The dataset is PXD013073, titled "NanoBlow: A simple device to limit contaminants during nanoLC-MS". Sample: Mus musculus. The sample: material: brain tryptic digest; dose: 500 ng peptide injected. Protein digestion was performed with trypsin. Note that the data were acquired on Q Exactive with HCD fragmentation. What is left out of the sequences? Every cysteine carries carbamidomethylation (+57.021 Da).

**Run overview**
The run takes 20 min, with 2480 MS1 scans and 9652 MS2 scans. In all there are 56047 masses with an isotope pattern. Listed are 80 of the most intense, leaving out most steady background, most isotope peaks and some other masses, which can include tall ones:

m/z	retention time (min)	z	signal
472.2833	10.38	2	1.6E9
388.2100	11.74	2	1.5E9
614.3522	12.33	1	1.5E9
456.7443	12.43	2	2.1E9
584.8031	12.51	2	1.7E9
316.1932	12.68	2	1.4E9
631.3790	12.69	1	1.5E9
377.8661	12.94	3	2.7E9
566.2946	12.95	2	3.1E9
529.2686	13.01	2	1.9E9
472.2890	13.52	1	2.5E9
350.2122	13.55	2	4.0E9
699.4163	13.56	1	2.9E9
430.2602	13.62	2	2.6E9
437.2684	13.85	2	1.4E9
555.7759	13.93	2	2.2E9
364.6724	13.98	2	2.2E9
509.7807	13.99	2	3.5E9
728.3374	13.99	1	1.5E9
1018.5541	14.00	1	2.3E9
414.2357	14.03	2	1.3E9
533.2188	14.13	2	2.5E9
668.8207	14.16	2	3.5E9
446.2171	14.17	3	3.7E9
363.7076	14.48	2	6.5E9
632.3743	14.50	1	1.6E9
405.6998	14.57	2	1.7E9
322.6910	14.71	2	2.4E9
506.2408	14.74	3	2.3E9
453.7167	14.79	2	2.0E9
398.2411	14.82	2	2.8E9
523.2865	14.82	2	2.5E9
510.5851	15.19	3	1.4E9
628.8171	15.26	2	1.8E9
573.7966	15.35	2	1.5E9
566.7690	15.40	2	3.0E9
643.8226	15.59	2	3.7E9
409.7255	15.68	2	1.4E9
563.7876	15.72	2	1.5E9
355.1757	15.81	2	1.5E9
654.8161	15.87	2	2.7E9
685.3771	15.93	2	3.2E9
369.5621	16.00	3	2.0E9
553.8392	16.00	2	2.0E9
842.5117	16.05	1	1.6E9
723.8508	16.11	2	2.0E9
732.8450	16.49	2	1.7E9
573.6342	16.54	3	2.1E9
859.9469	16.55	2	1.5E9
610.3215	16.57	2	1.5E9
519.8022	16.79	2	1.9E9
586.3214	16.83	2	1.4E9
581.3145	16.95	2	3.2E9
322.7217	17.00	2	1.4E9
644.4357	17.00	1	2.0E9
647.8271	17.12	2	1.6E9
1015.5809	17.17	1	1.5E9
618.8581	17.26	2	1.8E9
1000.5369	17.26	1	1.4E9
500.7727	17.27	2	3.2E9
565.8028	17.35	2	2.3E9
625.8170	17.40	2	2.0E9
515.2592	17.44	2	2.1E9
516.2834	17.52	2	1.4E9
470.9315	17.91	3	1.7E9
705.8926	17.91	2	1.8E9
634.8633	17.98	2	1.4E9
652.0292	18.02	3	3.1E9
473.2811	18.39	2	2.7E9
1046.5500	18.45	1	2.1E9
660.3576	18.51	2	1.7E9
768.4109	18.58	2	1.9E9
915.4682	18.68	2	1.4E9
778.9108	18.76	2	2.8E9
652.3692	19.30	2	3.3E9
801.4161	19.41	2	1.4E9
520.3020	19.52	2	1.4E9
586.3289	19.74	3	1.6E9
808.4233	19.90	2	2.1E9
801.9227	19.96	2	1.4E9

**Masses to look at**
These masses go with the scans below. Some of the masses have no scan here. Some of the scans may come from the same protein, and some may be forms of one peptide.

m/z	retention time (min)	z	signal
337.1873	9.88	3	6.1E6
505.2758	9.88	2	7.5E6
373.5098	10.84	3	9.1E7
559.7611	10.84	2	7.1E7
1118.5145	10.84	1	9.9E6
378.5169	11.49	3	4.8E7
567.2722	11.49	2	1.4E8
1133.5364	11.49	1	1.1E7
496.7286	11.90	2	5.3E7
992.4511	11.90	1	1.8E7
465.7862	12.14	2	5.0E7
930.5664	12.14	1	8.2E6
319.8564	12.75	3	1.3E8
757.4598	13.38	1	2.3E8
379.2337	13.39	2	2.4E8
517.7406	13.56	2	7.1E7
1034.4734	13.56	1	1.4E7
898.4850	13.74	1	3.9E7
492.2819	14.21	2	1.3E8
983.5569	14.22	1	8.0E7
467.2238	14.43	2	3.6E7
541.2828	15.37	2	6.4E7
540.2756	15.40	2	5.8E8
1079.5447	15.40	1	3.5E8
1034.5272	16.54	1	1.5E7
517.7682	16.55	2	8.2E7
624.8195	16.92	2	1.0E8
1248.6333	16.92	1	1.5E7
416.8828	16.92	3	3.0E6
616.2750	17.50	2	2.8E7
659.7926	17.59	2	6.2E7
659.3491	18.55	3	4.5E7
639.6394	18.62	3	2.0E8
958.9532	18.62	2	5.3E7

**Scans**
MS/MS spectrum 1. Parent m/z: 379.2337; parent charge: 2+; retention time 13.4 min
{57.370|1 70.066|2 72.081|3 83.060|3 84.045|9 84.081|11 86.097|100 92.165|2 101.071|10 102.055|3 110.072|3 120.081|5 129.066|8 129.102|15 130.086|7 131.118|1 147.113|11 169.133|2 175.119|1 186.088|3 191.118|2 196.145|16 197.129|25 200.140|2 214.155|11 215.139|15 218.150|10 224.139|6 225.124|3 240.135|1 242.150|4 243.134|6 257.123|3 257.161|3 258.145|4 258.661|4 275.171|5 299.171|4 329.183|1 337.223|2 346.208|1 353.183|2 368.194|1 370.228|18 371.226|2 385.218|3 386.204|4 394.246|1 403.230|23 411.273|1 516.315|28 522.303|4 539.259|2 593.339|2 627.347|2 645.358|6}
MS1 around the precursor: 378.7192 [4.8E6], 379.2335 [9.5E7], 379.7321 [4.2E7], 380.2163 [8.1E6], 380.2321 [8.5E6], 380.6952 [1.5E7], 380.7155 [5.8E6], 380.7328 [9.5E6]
Sequence: QILGQAK (confidence 99%)
Source protein: Cytochrome c oxidase subunit NDUFA4 (Ndufa4, Q62425)
Peak assignments: {"y1": 147.113, "y2": 218.150, "y3": 346.208, "y4": 403.230, "y5": 516.315, "y5^2": 258.661, "b2": 242.150, "y1-H2O": 129.102, "y1-NH3": 130.086, "y2-H2O": 200.140, "y3-NH3": 329.183, "y4-H2O": 385.218, "y4-NH3": 386.204, "b2-H2O": 224.139, "b2-NH3": 225.124, "b3-H2O": 337.223, "b4-H2O": 394.246, "b5-H2O": 522.303, "b6-H2O": 593.339, "a1": 101.071, "a2": 214.155, "precursor-H2O^2": 370.228, "int GQ": 186.088, "int GQA": 257.123, "int LGQ": 299.171, "Q-NH3 immonium": 84.045, "K-NH3 immonium": 84.081, "L/I immonium": 86.097}

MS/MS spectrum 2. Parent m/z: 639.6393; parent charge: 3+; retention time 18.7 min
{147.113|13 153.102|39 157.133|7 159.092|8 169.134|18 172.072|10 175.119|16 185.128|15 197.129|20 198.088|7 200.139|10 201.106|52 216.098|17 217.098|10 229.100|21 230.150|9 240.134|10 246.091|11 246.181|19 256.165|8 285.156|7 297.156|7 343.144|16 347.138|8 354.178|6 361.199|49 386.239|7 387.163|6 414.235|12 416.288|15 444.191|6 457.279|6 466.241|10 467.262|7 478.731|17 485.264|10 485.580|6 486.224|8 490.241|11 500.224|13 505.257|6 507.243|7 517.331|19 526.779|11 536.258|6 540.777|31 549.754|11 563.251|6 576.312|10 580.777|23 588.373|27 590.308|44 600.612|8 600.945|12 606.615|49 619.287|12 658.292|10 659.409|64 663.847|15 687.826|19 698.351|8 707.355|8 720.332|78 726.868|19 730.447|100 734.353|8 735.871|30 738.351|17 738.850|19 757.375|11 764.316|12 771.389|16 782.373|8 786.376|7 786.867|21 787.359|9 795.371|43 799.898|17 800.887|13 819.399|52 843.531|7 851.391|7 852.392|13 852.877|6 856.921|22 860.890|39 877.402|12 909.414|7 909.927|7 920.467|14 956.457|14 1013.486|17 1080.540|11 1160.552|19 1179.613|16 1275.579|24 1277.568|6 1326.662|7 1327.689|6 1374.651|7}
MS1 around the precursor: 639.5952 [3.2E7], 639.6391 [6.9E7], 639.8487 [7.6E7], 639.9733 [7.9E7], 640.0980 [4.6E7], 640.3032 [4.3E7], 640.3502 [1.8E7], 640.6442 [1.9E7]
Sequence: VPMNTVDFGHVTEEWR (confidence 99%)
Source protein: Synaptotagmin-1 (Syt1, P46096)
Peak assignments: {"y1": 175.119, "y2": 361.199, "y3": 490.241, "y4": 619.287, "y5": 720.332, "y6": 819.399, "y7": 956.457, "y7^2": 478.731, "y8": 1013.486, "y8^2": 507.243, "y9": 1160.552, "y9^2": 580.777, "y10": 1275.579, "y11": 1374.651, "y11^2": 687.826, "y12^2": 738.351, "y13^2": 795.371, "y14^2": 860.890, "y15^2": 909.414, "y15^3": 606.615, "b2": 197.129, "b10^2": 549.754, "y13-H2O^2": 786.376, "y13-NH3^2": 786.867, "a2": 169.134, "int PMN": 343.144, "int MNT": 347.138, "int PMNT": 444.191, "int PMNTVD": 658.292, "W immonium": 159.092, "y12^2 iso1": 738.850}

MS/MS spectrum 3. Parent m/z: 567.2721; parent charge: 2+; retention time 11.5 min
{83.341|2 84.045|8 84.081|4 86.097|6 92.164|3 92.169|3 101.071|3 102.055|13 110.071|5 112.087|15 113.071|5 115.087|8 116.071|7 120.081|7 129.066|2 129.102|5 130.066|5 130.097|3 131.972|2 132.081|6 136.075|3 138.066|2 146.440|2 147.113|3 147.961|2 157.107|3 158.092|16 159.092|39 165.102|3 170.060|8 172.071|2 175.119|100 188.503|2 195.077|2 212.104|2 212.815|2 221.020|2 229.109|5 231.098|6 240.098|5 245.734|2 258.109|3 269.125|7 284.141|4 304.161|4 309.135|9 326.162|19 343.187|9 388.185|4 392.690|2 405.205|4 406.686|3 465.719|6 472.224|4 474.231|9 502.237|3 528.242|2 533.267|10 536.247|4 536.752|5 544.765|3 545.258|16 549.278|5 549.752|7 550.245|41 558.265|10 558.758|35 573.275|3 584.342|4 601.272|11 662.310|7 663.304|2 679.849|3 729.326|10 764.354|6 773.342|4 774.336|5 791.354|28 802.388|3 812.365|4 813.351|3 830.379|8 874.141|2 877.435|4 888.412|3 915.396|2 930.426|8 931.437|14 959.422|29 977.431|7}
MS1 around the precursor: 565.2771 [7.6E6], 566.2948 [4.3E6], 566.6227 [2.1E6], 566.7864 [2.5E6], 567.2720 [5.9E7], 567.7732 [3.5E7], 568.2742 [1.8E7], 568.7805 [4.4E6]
Sequence: WREEQTER (confidence 99%)
Source protein: Clathrin light chain A (Clta, O08585)
Peak assignments: {"y1": 175.119, "y2": 304.161, "y3": 405.205, "y4": 533.267, "y5": 662.310, "y6": 791.354, "y7^2": 474.231, "b2": 343.187, "b4": 601.272, "b5": 729.326, "b6": 830.379, "b7": 959.422, "y1-H2O": 157.107, "y1-NH3": 158.092, "y3-NH3": 388.185, "y6-H2O": 773.342, "y7-NH3": 930.426, "y7-NH3^2": 465.719, "b2-NH3": 326.162, "b6-H2O": 812.365, "b6-NH3": 813.351, "b6-H2O^2": 406.686, "a4": 573.275, "a6": 802.388, "precursor-H2O^2": 558.265, "precursor-NH3^2": 558.758, "int TE": 231.098, "int EQ-H2O": 240.098, "int EQ": 258.109, "E-H2O immonium": 84.045, "Q immonium": 101.071, "E immonium": 102.055, "R-NH3 immonium": 112.087, "W immonium": 159.092}

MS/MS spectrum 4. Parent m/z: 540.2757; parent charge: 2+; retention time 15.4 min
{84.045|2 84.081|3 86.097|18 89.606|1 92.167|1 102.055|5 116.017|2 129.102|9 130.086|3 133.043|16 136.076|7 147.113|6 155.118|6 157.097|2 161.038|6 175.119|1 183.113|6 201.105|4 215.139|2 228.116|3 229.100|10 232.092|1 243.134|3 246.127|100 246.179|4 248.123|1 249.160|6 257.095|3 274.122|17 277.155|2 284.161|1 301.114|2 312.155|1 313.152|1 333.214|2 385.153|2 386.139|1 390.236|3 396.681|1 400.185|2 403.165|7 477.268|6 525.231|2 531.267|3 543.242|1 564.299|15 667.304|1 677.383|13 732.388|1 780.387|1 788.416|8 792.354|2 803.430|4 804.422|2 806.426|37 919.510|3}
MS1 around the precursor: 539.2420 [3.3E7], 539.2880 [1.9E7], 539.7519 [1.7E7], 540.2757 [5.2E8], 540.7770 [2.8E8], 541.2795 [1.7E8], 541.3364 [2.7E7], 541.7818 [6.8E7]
Sequence: CIELSSGSVK (confidence 99%)
Source protein: Sodium/potassium-transporting ATPase subunit alpha-3 (Atp1a3, Q6PIC6)
Peak assignments: {"y1": 147.113, "y2": 246.179, "y3": 333.214, "y4": 390.236, "y5": 477.268, "y6": 564.299, "y7": 677.383, "y8": 806.426, "y9": 919.510, "b2": 274.122, "b3": 403.165, "y1-H2O": 129.102, "y1-NH3": 130.086, "y8-H2O": 788.416, "b3-H2O": 385.153, "a1": 133.043, "a2": 246.127, "precursor-H2O^2": 531.267, "int IE-CO": 215.139, "int SSG": 232.092, "int IE": 243.134, "E-H2O immonium": 84.045, "K-NH3 immonium": 84.081, "L/I immonium": 86.097, "E immonium": 102.055}

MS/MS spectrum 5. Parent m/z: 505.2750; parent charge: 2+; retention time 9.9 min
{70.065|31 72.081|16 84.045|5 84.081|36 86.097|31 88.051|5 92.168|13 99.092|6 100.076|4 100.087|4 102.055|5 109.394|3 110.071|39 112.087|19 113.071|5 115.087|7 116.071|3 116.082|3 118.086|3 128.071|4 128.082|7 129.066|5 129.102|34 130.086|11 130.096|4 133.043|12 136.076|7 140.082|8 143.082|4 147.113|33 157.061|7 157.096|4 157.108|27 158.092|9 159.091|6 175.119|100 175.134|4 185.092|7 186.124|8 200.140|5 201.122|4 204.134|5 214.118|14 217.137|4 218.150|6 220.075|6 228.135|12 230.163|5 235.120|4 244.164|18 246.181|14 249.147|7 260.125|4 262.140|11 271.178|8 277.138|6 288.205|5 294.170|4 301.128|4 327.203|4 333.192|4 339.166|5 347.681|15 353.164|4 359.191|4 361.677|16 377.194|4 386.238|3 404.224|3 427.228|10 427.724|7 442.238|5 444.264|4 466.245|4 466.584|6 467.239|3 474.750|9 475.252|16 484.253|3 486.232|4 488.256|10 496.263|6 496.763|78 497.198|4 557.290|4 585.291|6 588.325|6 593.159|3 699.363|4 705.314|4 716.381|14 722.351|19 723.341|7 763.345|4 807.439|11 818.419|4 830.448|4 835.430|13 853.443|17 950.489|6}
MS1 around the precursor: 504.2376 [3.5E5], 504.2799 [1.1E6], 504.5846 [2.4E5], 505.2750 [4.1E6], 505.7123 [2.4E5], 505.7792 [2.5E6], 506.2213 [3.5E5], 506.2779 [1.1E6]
Sequence: RHQYHIR (confidence 99%)
Source protein: Glutamine synthetase (Glul, P15105)
Peak assignments: {"y1": 175.119, "y2": 288.205, "y4": 588.325, "y5": 716.381, "y6": 853.443, "y6^2": 427.228, "b2": 294.170, "b4": 585.291, "b5": 722.351, "b5^2": 361.677, "b6": 835.430, "y1-H2O": 157.108, "y1-NH3": 158.092, "y2-NH3": 271.178, "y5-NH3": 699.363, "b2-NH3": 277.138, "b5-NH3": 705.314, "b5-NH3^2": 353.164, "b6-NH3": 818.419, "a6": 807.439, "precursor-H2O^2": 496.263, "precursor-NH3^2": 496.763, "Q-NH3 immonium": 84.045, "L/I immonium": 86.097, "H immonium": 110.071, "R-NH3 immonium": 112.087, "Y immonium": 136.076}

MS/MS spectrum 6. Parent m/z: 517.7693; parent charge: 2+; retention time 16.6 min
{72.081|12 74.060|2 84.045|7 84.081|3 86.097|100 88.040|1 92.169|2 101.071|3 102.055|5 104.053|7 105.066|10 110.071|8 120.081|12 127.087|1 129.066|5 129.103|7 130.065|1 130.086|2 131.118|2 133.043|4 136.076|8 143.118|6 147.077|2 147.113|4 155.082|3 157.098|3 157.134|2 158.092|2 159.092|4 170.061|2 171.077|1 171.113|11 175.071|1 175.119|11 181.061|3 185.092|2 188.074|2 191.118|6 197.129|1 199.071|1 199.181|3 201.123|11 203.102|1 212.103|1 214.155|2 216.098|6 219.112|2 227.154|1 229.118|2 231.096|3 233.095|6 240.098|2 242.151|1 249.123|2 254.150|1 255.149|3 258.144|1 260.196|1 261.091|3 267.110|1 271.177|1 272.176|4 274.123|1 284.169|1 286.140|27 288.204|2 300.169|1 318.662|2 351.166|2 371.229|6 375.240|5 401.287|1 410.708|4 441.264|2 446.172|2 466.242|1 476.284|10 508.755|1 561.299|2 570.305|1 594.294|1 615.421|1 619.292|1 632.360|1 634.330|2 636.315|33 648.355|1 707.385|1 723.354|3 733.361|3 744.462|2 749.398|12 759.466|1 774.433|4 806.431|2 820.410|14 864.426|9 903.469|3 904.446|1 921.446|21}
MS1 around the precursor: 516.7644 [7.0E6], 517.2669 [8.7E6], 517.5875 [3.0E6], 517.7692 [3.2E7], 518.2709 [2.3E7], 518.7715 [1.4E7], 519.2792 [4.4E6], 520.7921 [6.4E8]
Sequence: LGDICTSLR (confidence 99%)
Source protein: Synaptotagmin-2 (Syt2, P46097)
Peak assignments: {"y1": 175.119, "y2": 288.204, "y4": 476.284, "y5": 636.315, "y5^2": 318.662, "y6": 749.398, "y7": 864.426, "y8": 921.446, "b2": 171.113, "b3": 286.140, "y1-NH3": 158.092, "y2-NH3": 271.177, "y5-NH3": 619.292, "a2": 143.118, "a3": 258.144, "int SL": 201.123, "int DI": 229.118, "int IC": 274.123, "int GDIC": 446.172, "T immonium": 74.060, "L/I immonium": 86.097, "D immonium": 88.040, "C(cam) immonium": 133.043}

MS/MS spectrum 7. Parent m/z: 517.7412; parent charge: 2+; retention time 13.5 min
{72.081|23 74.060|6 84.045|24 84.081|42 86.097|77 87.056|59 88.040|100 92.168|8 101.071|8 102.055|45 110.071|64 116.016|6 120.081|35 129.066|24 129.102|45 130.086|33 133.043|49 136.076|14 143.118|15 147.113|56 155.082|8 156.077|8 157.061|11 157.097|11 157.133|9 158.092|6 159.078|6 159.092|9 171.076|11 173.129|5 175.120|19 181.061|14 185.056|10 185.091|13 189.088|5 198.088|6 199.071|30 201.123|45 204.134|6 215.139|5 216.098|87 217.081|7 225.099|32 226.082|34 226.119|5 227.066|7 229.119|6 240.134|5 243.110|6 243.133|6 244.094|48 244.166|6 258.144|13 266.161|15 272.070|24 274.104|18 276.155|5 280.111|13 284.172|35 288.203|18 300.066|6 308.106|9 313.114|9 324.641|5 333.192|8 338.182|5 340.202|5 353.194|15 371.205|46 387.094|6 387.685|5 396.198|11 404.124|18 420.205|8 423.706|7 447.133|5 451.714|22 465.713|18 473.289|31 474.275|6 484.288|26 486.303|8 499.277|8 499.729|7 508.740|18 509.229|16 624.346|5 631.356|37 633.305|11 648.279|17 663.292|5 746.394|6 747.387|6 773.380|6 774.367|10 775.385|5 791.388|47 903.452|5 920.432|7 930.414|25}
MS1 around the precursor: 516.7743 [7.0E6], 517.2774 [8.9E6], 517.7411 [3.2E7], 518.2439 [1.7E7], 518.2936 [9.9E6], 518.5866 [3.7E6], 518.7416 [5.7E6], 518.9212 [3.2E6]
Sequence: NECFLSHK (confidence 99%)
Source protein: Albumin (ALB, P02769, Bos taurus), a common contaminant
Peak assignments: {"y1": 147.113, "y2": 284.172, "y3": 371.205, "y4": 484.288, "y5": 631.356, "y6": 791.388, "y6^2": 396.198, "y7": 920.432, "b2": 244.094, "b3": 404.124, "y1-H2O": 129.102, "y1-NH3": 130.086, "y2-H2O": 266.161, "y3-H2O": 353.194, "y6-H2O": 773.380, "y6-NH3": 774.367, "y6-NH3^2": 387.685, "y7-H2O^2": 451.714, "b2-H2O": 226.082, "b2-NH3": 227.066, "b3-NH3": 387.094, "a1": 87.056, "a2": 216.098, "precursor-H2O^2": 508.740, "precursor-NH3^2": 509.229, "int LS-CO": 173.129, "int LS": 201.123, "int SH": 225.099, "int CF-CO": 280.111, "int CF": 308.106, "int LSH": 338.182, "E-H2O immonium": 84.045, "K-NH3 immonium": 84.081, "L/I immonium": 86.097, "E immonium": 102.055, "H immonium": 110.071, "F immonium": 120.081, "C(cam) immonium": 133.043}

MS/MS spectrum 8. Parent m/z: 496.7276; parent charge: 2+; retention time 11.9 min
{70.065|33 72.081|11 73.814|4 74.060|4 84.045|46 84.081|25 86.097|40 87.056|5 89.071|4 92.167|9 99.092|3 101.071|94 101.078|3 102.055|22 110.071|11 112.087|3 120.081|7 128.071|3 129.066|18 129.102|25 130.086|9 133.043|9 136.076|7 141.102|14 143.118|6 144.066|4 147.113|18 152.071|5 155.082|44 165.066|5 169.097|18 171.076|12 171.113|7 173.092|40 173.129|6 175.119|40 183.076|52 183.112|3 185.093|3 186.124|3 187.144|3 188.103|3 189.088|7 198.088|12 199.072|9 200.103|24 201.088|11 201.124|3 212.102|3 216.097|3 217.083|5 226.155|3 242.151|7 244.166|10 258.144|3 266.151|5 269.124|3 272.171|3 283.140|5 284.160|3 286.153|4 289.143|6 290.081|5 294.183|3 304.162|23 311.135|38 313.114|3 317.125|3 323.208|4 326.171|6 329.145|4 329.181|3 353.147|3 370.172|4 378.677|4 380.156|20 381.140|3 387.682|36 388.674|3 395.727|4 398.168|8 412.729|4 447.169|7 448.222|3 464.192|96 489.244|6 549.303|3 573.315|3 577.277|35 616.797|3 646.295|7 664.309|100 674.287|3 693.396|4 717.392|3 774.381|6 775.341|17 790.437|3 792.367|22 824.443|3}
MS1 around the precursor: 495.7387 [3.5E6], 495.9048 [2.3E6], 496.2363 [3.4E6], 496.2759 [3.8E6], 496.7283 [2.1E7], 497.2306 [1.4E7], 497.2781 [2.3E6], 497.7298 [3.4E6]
Sequence: EAQSICER (confidence 99%)
Source protein: AP-2 complex subunit beta (Ap2b1, Q9DBG3) (or a close relative)
Peak assignments: {"y1": 175.119, "y2": 304.162, "y3": 464.192, "y4": 577.277, "y4^2": 289.143, "y5": 664.309, "y6": 792.367, "b2": 201.088, "b3": 329.145, "y2-H2O": 286.153, "y3-NH3": 447.169, "y5-H2O": 646.295, "y6-NH3": 775.341, "y6-H2O^2": 387.682, "b2-H2O": 183.076, "b3-H2O": 311.135, "b4-H2O": 398.168, "a1": 102.055, "a2": 173.092, "int SI-CO": 173.129, "int SI-H2O": 183.112, "int QS-CO": 188.103, "int QS-H2O": 198.088, "int AQ": 200.103, "int SI": 201.124, "int QS": 216.097, "int CE": 290.081, "int QSI": 329.181, "E-H2O immonium": 84.045, "L/I immonium": 86.097, "Q immonium": 101.071, "R-NH3 immonium": 112.087, "C(cam) immonium": 133.043}

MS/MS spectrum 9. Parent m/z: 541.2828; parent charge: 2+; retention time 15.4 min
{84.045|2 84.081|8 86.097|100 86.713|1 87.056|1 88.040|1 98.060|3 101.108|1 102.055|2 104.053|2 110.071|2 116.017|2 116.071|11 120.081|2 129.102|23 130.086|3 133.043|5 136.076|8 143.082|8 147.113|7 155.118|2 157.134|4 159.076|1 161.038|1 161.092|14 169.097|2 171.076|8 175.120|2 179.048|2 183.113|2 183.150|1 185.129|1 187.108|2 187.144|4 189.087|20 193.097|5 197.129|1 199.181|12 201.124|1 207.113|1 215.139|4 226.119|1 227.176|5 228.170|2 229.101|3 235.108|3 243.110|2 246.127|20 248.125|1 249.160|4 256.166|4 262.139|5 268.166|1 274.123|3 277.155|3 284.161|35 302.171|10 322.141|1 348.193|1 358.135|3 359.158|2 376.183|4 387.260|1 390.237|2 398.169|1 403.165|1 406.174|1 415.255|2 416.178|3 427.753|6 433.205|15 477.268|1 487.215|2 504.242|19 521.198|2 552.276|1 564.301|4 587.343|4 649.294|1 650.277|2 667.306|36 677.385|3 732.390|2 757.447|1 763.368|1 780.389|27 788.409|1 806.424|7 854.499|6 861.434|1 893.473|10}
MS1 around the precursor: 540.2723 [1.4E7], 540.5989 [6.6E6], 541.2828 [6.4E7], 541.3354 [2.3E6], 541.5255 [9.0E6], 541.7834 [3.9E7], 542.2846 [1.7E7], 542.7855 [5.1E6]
Sequence: STILYAGNDK (confidence 99%)
Source protein: Neurotrimin (Ntm, Q99PJ0)
Peak assignments: {"y1": 147.113, "y2": 262.139, "y3": 376.183, "y4": 433.205, "y5": 504.242, "y6": 667.306, "y7": 780.389, "y8": 893.473, "b2": 189.087, "b3": 302.171, "b4": 415.255, "y1-H2O": 129.102, "y1-NH3": 130.086, "y3-NH3": 359.158, "y4-NH3": 416.178, "y5-NH3": 487.215, "y6-H2O": 649.294, "y6-NH3": 650.277, "y7-NH3": 763.368, "b2-H2O": 171.076, "b3-H2O": 284.161, "a2": 161.092, "a4": 387.260, "int TI-CO": 187.144, "int TI-H2O": 197.129, "int IL-CO": 199.181, "int YA-CO": 207.113, "int TI": 215.139, "int IL": 227.176, "int YA": 235.108, "int AGN": 243.110, "int LY-CO": 249.160, "int LY": 277.155, "int LYA": 348.193, "int AGND": 358.135, "int YAGN": 406.174, "K-NH3 immonium": 84.081, "L/I immonium": 86.097, "N immonium": 87.056, "D immonium": 88.040, "K immonium": 101.108, "Y immonium": 136.076}
Further peaks fit a co-eluting peptide: CIELSSGSVK, charge 2, m/z 540.28; its peaks: b2 274.123, y4 390.237, b3 403.165, y5 477.268, y6 564.301, y7 677.385, y8 806.424

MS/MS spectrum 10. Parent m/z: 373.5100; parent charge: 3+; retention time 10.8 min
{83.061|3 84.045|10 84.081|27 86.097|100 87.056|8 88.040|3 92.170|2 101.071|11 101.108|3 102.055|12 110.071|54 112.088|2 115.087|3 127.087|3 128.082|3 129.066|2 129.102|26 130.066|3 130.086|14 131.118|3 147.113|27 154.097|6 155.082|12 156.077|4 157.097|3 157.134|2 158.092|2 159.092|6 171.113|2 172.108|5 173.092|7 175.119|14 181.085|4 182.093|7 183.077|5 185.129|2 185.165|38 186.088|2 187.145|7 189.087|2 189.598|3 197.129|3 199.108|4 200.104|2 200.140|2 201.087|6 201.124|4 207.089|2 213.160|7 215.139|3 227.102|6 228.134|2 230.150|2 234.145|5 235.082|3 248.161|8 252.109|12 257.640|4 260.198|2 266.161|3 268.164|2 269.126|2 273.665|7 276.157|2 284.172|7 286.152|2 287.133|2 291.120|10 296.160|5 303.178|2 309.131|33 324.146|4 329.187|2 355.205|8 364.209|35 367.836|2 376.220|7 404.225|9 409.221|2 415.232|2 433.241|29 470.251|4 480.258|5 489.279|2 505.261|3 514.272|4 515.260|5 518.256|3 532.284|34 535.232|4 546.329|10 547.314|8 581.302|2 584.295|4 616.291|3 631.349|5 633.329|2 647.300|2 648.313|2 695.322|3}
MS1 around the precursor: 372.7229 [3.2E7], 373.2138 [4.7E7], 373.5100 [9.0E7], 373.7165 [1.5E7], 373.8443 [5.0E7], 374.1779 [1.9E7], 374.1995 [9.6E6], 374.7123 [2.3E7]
Sequence: HNGPENWHK (confidence 99%)
Source protein: Carbonic anhydrase 2 (Ca2, P00920)
Peak assignments: {"y1": 147.113, "y2": 284.172, "y3": 470.251, "y4": 584.295, "b2": 252.109, "b3": 309.131, "b5": 535.232, "y1-H2O": 129.102, "y1-NH3": 130.086, "y2-H2O": 266.161, "y5-H2O": 695.322, "b2-NH3": 235.082, "b3-H2O": 291.120, "precursor-NH3^3": 367.836, "int NGP": 269.126, "E-H2O immonium": 84.045, "K-NH3 immonium": 84.081, "N immonium": 87.056, "K immonium": 101.108, "E immonium": 102.055, "H immonium": 110.071, "W immonium": 159.092}

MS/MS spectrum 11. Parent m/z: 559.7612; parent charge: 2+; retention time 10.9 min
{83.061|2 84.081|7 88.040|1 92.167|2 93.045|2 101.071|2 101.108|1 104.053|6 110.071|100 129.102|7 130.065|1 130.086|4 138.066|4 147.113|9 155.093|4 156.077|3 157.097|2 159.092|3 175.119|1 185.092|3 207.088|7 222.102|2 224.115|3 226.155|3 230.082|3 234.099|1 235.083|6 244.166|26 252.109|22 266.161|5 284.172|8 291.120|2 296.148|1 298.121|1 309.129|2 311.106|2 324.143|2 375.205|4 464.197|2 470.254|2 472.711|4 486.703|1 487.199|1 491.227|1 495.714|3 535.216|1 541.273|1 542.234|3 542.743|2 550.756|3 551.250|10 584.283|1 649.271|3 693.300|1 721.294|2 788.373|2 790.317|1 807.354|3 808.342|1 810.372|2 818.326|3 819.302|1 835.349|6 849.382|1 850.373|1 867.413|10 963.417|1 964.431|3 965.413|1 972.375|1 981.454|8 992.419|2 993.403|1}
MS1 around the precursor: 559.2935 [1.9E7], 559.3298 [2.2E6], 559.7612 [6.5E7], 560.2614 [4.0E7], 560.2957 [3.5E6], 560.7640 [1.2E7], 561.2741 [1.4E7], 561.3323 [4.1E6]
Same neutral mass as scan 10, at another charge and at about the same time. Shared peaks include that scan's b2, b3, y1, y2 and y3.
Sequence: HNGPENWHK (confidence 99%)
Source protein: Carbonic anhydrase 2 (Ca2, P00920)
Peak assignments: {"y1": 147.113, "y2": 284.172, "y3": 470.254, "y7": 867.413, "y8": 981.454, "y8^2": 491.227, "b2": 252.109, "b3": 309.129, "b6": 649.271, "b7": 835.349, "b8^2": 486.703, "y1-H2O": 129.102, "y1-NH3": 130.086, "y2-H2O": 266.161, "y7-NH3": 850.373, "y8-NH3": 964.431, "b2-H2O": 234.099, "b2-NH3": 235.083, "b3-H2O": 291.120, "b7-NH3": 818.326, "a2": 224.115, "a7": 807.354, "precursor-H2O^2": 550.756, "precursor-NH3^2": 551.250, "int WH": 324.143, "K-NH3 immonium": 84.081, "K immonium": 101.108, "H immonium": 110.071, "W immonium": 159.092}

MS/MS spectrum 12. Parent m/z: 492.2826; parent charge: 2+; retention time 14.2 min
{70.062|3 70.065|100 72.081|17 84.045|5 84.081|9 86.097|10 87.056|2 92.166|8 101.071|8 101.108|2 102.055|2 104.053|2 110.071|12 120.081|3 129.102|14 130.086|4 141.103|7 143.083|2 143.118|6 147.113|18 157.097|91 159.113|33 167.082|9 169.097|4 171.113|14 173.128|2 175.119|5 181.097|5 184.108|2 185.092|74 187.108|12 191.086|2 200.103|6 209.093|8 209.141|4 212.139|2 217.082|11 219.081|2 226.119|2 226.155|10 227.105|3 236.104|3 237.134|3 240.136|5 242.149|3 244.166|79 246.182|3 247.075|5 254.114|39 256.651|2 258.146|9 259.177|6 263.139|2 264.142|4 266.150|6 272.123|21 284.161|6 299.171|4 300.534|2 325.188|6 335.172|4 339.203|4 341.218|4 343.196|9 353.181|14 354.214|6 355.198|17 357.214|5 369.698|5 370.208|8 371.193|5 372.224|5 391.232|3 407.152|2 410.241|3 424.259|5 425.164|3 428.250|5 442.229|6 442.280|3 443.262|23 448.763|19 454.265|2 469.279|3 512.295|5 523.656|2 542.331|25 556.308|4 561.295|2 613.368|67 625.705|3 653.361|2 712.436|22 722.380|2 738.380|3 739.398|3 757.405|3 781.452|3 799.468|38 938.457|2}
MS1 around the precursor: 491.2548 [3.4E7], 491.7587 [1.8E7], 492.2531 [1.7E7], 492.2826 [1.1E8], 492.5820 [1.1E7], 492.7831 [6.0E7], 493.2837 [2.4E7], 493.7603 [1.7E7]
Sequence: SPSVAVAQPK (confidence 99%)
Source protein: Electrogenic aspartate/glutamate antiporter SLC25A12, mitochondrial (Slc25a12, Q8BH59)
Peak assignments: {"y1": 147.113, "y2": 244.166, "y3": 372.224, "y4": 443.262, "y5": 542.331, "y6": 613.368, "y7": 712.436, "y8": 799.468, "y9^2": 448.763, "b2": 185.092, "b3": 272.123, "b4": 371.193, "b5": 442.229, "y1-H2O": 129.102, "y1-NH3": 130.086, "y2-H2O": 226.155, "y3-H2O": 354.214, "y3-NH3": 355.198, "y8-H2O": 781.452, "y8-H2O^2": 391.232, "b2-H2O": 167.082, "b3-H2O": 254.114, "b4-H2O": 353.181, "b8-H2O": 722.380, "a2": 157.097, "a4": 343.196, "int VA-CO": 143.118, "int SV-CO": 159.113, "int SV-H2O": 169.097, "int VA": 171.113, "int SV": 187.108, "int AQ": 200.103, "int QP": 226.119, "int SVA-H2O": 240.136, "int AVA": 242.149, "int SVA": 258.146, "int PSV-H2O": 266.150, "int PSV": 284.161, "int VAQ": 299.171, "int VAVA": 341.218, "int SVAV": 357.214, "int AVAQ": 370.208, "int PSVAV": 454.265, "P immonium": 70.065, "V immonium": 72.081, "Q-NH3 immonium": 84.045, "K-NH3 immonium": 84.081, "Q immonium": 101.071, "K immonium": 101.108}

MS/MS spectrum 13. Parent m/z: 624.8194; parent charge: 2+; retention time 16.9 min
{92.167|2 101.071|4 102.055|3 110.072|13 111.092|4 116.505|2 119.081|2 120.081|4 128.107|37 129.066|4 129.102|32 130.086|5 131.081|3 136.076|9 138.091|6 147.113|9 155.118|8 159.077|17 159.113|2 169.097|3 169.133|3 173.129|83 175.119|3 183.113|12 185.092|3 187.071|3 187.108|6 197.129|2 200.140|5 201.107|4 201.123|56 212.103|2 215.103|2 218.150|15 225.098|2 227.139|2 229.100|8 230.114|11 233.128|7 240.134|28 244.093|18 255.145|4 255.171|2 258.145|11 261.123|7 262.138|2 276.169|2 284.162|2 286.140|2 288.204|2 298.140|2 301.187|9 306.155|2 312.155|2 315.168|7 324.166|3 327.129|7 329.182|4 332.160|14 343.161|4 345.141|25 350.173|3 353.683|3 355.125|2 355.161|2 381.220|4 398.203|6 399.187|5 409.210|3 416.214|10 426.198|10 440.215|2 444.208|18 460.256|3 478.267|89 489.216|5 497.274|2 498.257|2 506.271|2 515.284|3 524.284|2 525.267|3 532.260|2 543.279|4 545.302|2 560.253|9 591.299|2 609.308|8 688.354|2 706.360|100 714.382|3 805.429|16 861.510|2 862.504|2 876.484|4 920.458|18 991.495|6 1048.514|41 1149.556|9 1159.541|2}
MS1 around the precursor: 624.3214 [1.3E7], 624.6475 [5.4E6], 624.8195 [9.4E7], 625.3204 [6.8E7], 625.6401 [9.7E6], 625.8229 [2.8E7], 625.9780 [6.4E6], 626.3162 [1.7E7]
Sequence: VTGADVPMPYAK (confidence 99%)
Source protein: Pyruvate dehydrogenase E1 component subunit beta, mitochondrial (Pdhb, Q9D051)
Peak assignments: {"y1": 147.113, "y2": 218.150, "y4": 478.267, "y5": 609.308, "y6": 706.360, "y6^2": 353.683, "y7": 805.429, "y8": 920.458, "y9": 991.495, "y10": 1048.514, "y11": 1149.556, "b2": 201.123, "b3": 258.145, "b4": 329.182, "b5": 444.208, "b6": 543.279, "y1-H2O": 129.102, "y1-NH3": 130.086, "y2-H2O": 200.140, "y4-H2O": 460.256, "b2-H2O": 183.113, "b3-H2O": 240.134, "b5-H2O": 426.198, "b6-H2O": 525.267, "a2": 173.129, "a4": 301.187, "a5": 416.214, "a6": 515.284, "int GA-CO": 101.071, "int GA": 129.066, "int TG-CO": 131.081, "int TG": 159.077, "int VP-CO": 169.133, "int AD": 187.071, "int DV-CO": 187.108, "int VP": 197.129, "int PM-CO": 201.107, "int TGA-H2O": 212.103, "int DV": 215.103, "int PM": 229.100, "int TGA": 230.114, "int PY-CO": 233.128, "int GAD": 244.093, "int PY": 261.123, "int ADV": 286.140, "int DVP": 312.155, "int PYA": 332.160, "int GADV": 343.161, "int TGAD": 345.141, "int PMPY": 489.216, "int PMPYA": 560.253, "Y immonium": 136.076}

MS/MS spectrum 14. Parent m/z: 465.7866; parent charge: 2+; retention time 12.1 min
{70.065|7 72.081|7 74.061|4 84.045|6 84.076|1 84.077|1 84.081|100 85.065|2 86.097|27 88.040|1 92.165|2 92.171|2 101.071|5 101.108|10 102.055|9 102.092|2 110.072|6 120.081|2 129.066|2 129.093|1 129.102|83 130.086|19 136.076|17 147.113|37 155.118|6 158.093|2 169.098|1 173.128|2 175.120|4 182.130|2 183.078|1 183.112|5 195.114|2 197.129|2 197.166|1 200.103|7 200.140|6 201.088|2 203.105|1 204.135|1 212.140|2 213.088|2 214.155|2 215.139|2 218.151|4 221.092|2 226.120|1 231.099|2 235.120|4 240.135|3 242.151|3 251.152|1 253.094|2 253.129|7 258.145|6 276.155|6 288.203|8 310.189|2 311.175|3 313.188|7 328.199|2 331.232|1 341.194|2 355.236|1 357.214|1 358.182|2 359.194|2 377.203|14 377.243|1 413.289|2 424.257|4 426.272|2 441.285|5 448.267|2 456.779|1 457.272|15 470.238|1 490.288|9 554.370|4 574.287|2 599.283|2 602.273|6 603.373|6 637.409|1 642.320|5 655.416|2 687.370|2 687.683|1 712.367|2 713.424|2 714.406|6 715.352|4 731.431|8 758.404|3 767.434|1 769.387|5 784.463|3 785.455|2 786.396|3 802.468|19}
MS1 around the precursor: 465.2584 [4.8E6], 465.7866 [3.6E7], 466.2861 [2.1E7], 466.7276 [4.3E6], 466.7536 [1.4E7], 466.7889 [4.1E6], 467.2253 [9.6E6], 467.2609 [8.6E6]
Sequence: KAQIITEK (confidence 99%)
Source protein: Reticulon-4 (Rtn4, Q99P72)
Peak assignments: {"y1": 147.113, "y2": 276.155, "y3": 377.203, "y4": 490.288, "y5": 603.373, "y6": 731.431, "y7": 802.468, "b2": 200.140, "b3": 328.199, "b4": 441.285, "b5": 554.370, "b6": 655.416, "b7": 784.463, "y1-H2O": 129.102, "y1-NH3": 130.086, "y2-H2O": 258.145, "y3-H2O": 359.194, "y6-H2O": 713.424, "y6-NH3": 714.406, "y6-H2O^2": 357.214, "b2-H2O": 182.130, "b2-NH3": 183.112, "b3-H2O": 310.189, "b3-NH3": 311.175, "b4-NH3": 424.257, "b4-H2O^2": 212.140, "b6-H2O": 637.409, "b7-NH3": 767.434, "a1": 101.108, "a4": 413.289, "precursor-H2O^2": 456.779, "precursor-NH3^2": 457.272, "int AQI": 313.188, "int QII": 355.236, "int AQII": 426.272, "T immonium": 74.061, "E-H2O immonium": 84.045, "K-NH3 immonium": 84.081, "L/I immonium": 86.097, "Q immonium": 101.071, "E immonium": 102.055}

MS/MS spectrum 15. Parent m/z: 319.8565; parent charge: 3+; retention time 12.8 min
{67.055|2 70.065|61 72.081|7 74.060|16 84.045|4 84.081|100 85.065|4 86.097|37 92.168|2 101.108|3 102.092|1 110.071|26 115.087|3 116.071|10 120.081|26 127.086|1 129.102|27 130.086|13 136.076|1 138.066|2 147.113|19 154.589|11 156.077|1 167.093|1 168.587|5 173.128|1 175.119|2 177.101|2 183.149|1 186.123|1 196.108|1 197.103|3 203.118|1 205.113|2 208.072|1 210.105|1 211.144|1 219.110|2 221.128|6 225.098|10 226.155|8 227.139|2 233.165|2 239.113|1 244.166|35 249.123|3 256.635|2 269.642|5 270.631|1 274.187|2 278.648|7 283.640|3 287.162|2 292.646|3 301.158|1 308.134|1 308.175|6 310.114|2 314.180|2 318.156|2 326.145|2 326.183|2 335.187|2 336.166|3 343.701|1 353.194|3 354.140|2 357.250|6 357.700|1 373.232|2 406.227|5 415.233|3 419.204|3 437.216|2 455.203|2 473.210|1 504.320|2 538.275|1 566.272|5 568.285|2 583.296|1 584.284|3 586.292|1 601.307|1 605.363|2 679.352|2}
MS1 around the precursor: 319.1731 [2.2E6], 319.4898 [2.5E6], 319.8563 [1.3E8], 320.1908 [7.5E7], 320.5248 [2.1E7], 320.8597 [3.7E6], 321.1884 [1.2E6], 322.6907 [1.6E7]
Sequence: KSHTFLPK (confidence 99%)
Source protein: 2',3'-cyclic-nucleotide 3'-phosphodiesterase (Cnp, P16330)
Peak assignments: {"y1": 147.113, "y1^2": 74.060, "y2": 244.166, "y3": 357.250, "y4": 504.320, "y5": 605.363, "y7^2": 415.233, "b3": 353.194, "b3^2": 177.101, "b5": 601.307, "b5^2": 301.158, "b6^2": 357.700, "b7^2": 406.227, "y1-H2O": 129.102, "y1-NH3": 130.086, "y2-H2O": 226.155, "y2-NH3": 227.139, "b3-H2O": 335.187, "b3-NH3": 336.166, "b3-NH3^2": 168.587, "b4-NH3": 437.216, "b4-NH3^2": 219.110, "b5-H2O": 583.296, "b5-NH3": 584.284, "b5-NH3^2": 292.646, "a1": 101.108, "precursor-NH3^3": 314.180, "int LP-CO": 183.149, "int SH-CO": 197.103, "int LP": 211.144, "int TF-CO": 221.128, "int SH": 225.098, "int HT": 239.113, "int TF": 249.123, "int SHT-H2O": 308.134, "int SHT": 326.145, "P immonium": 70.065, "K-NH3 immonium": 84.081, "L/I immonium": 86.097, "H immonium": 110.071, "F immonium": 120.081}

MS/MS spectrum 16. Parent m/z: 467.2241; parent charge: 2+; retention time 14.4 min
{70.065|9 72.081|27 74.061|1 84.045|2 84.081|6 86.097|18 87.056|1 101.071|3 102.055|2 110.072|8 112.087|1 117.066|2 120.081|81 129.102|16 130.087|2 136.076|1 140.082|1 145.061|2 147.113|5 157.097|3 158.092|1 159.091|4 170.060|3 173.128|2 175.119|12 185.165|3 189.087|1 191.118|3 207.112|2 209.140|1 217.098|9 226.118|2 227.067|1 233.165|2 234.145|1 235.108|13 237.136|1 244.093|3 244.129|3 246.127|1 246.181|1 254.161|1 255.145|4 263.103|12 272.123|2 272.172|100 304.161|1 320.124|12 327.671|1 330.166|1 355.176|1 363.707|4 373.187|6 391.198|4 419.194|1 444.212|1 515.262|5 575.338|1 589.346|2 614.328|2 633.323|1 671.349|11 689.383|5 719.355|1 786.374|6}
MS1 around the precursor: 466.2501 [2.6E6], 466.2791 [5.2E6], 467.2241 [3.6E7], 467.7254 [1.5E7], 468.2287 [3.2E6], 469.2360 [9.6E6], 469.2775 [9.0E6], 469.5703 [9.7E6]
Sequence: FDGVQDPR (confidence 90%)
Source protein: Membrane-associated progesterone receptor component 1 (Pgrmc1, O55022)
Peak assignments: {"y1": 175.119, "y2": 272.172, "y4": 515.262, "y5": 614.328, "y6": 671.349, "y7": 786.374, "b2": 263.103, "b3": 320.124, "b4": 419.194, "y1-NH3": 158.092, "y2-H2O": 254.161, "y2-NH3": 255.145, "a2": 235.108, "a4": 391.198, "int GV-CO": 129.102, "int GV": 157.097, "int QD": 244.093, "int DGV": 272.123, "P immonium": 70.065, "V immonium": 72.081, "Q-NH3 immonium": 84.045, "Q immonium": 101.071, "R-NH3 immonium": 112.087, "F immonium": 120.081}

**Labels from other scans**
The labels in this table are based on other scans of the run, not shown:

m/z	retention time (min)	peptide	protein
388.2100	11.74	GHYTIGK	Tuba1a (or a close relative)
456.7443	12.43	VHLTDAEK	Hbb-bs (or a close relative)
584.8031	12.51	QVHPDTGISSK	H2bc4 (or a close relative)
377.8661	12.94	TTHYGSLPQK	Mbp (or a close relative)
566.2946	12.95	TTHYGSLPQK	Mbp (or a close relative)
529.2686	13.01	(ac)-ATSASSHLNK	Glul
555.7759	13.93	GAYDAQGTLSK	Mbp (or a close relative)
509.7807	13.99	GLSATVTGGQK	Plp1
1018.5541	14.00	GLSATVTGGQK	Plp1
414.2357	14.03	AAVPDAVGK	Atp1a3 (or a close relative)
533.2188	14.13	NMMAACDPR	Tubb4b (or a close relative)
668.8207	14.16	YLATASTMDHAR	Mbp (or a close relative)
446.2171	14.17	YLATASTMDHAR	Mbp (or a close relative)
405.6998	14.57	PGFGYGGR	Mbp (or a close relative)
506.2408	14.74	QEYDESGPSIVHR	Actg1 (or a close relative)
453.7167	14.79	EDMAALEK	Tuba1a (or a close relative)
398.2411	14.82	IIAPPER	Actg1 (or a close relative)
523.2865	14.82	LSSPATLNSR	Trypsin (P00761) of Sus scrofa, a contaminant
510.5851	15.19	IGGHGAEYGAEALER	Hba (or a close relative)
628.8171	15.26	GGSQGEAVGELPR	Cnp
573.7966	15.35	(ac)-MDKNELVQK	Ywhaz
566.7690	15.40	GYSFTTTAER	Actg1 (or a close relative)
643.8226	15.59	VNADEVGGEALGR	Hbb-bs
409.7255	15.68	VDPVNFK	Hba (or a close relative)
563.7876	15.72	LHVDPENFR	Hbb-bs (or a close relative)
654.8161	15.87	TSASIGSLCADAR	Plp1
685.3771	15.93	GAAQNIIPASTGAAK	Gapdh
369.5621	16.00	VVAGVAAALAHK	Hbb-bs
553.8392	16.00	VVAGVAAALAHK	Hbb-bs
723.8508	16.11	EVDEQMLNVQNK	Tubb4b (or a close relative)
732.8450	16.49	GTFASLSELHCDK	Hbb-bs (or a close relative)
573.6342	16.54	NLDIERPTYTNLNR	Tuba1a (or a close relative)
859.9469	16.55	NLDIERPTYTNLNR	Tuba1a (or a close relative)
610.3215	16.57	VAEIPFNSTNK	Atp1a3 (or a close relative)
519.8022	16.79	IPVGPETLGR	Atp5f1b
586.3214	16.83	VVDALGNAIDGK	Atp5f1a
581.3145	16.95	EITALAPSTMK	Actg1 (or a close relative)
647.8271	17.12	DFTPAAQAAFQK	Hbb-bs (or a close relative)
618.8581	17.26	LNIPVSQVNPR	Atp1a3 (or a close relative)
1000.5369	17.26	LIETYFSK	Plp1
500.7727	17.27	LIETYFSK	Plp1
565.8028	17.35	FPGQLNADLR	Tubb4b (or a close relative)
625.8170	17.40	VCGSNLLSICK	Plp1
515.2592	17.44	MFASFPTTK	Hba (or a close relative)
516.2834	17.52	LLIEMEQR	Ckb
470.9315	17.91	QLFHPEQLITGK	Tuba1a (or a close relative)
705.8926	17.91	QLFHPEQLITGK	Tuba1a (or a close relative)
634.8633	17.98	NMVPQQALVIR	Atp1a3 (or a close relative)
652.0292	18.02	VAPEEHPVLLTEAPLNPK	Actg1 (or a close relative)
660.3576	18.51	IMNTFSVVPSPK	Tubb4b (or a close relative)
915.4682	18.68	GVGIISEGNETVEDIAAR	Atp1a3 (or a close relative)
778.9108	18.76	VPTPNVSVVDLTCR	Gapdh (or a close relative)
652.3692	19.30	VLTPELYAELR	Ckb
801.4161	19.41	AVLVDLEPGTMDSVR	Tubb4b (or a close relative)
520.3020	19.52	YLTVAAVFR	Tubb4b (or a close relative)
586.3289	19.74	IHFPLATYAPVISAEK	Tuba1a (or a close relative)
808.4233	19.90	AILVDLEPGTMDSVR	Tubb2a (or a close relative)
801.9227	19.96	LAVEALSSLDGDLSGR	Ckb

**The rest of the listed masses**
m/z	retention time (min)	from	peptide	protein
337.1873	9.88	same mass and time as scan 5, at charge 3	RHQYHIR	Glul
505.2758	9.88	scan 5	RHQYHIR	Glul
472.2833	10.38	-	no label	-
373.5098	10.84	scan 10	HNGPENWHK	Ca2
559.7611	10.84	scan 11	HNGPENWHK	Ca2
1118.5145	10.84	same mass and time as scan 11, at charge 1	HNGPENWHK	Ca2
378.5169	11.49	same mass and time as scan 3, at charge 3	WREEQTER	Clta
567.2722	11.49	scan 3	WREEQTER	Clta
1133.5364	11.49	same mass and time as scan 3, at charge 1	WREEQTER	Clta
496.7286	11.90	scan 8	EAQSICER	Ap2b1 (or a close relative)
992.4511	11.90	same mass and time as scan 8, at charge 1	EAQSICER	Ap2b1 (or a close relative)
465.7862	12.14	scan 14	KAQIITEK	Rtn4
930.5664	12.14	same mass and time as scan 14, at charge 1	KAQIITEK	Rtn4
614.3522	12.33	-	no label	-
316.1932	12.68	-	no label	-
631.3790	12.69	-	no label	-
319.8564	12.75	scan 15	KSHTFLPK	Cnp
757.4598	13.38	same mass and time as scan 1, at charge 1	QILGQAK	Ndufa4
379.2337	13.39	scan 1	QILGQAK	Ndufa4
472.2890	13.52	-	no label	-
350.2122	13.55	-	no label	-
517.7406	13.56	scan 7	NECFLSHK	ALB of Bos taurus, a contaminant
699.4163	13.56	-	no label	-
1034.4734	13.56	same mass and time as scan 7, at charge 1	NECFLSHK	ALB of Bos taurus, a contaminant
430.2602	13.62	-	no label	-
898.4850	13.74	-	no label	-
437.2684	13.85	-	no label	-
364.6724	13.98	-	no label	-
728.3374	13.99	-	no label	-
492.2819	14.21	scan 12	SPSVAVAQPK	Slc25a12
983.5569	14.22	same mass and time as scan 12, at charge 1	SPSVAVAQPK	Slc25a12
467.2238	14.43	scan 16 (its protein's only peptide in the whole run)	FDGVQDPR	Pgrmc1 (rests on one peptide)
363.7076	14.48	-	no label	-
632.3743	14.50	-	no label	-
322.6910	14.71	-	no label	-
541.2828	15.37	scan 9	STILYAGNDK	Ntm
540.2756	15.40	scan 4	CIELSSGSVK	Atp1a3
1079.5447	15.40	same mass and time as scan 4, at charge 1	CIELSSGSVK	Atp1a3
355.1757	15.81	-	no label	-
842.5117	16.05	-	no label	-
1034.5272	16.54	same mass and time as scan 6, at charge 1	LGDICTSLR	Syt2
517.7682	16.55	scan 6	LGDICTSLR	Syt2
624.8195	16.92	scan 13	VTGADVPMPYAK	Pdhb
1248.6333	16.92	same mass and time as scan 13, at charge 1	VTGADVPMPYAK	Pdhb
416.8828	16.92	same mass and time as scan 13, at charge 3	VTGADVPMPYAK	Pdhb
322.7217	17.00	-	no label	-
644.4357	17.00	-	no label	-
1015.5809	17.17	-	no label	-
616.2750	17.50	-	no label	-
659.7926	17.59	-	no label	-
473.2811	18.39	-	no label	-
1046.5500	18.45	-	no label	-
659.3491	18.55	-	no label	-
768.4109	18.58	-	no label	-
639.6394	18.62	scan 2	VPMNTVDFGHVTEEWR	Syt1
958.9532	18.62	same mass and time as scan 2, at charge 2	VPMNTVDFGHVTEEWR	Syt1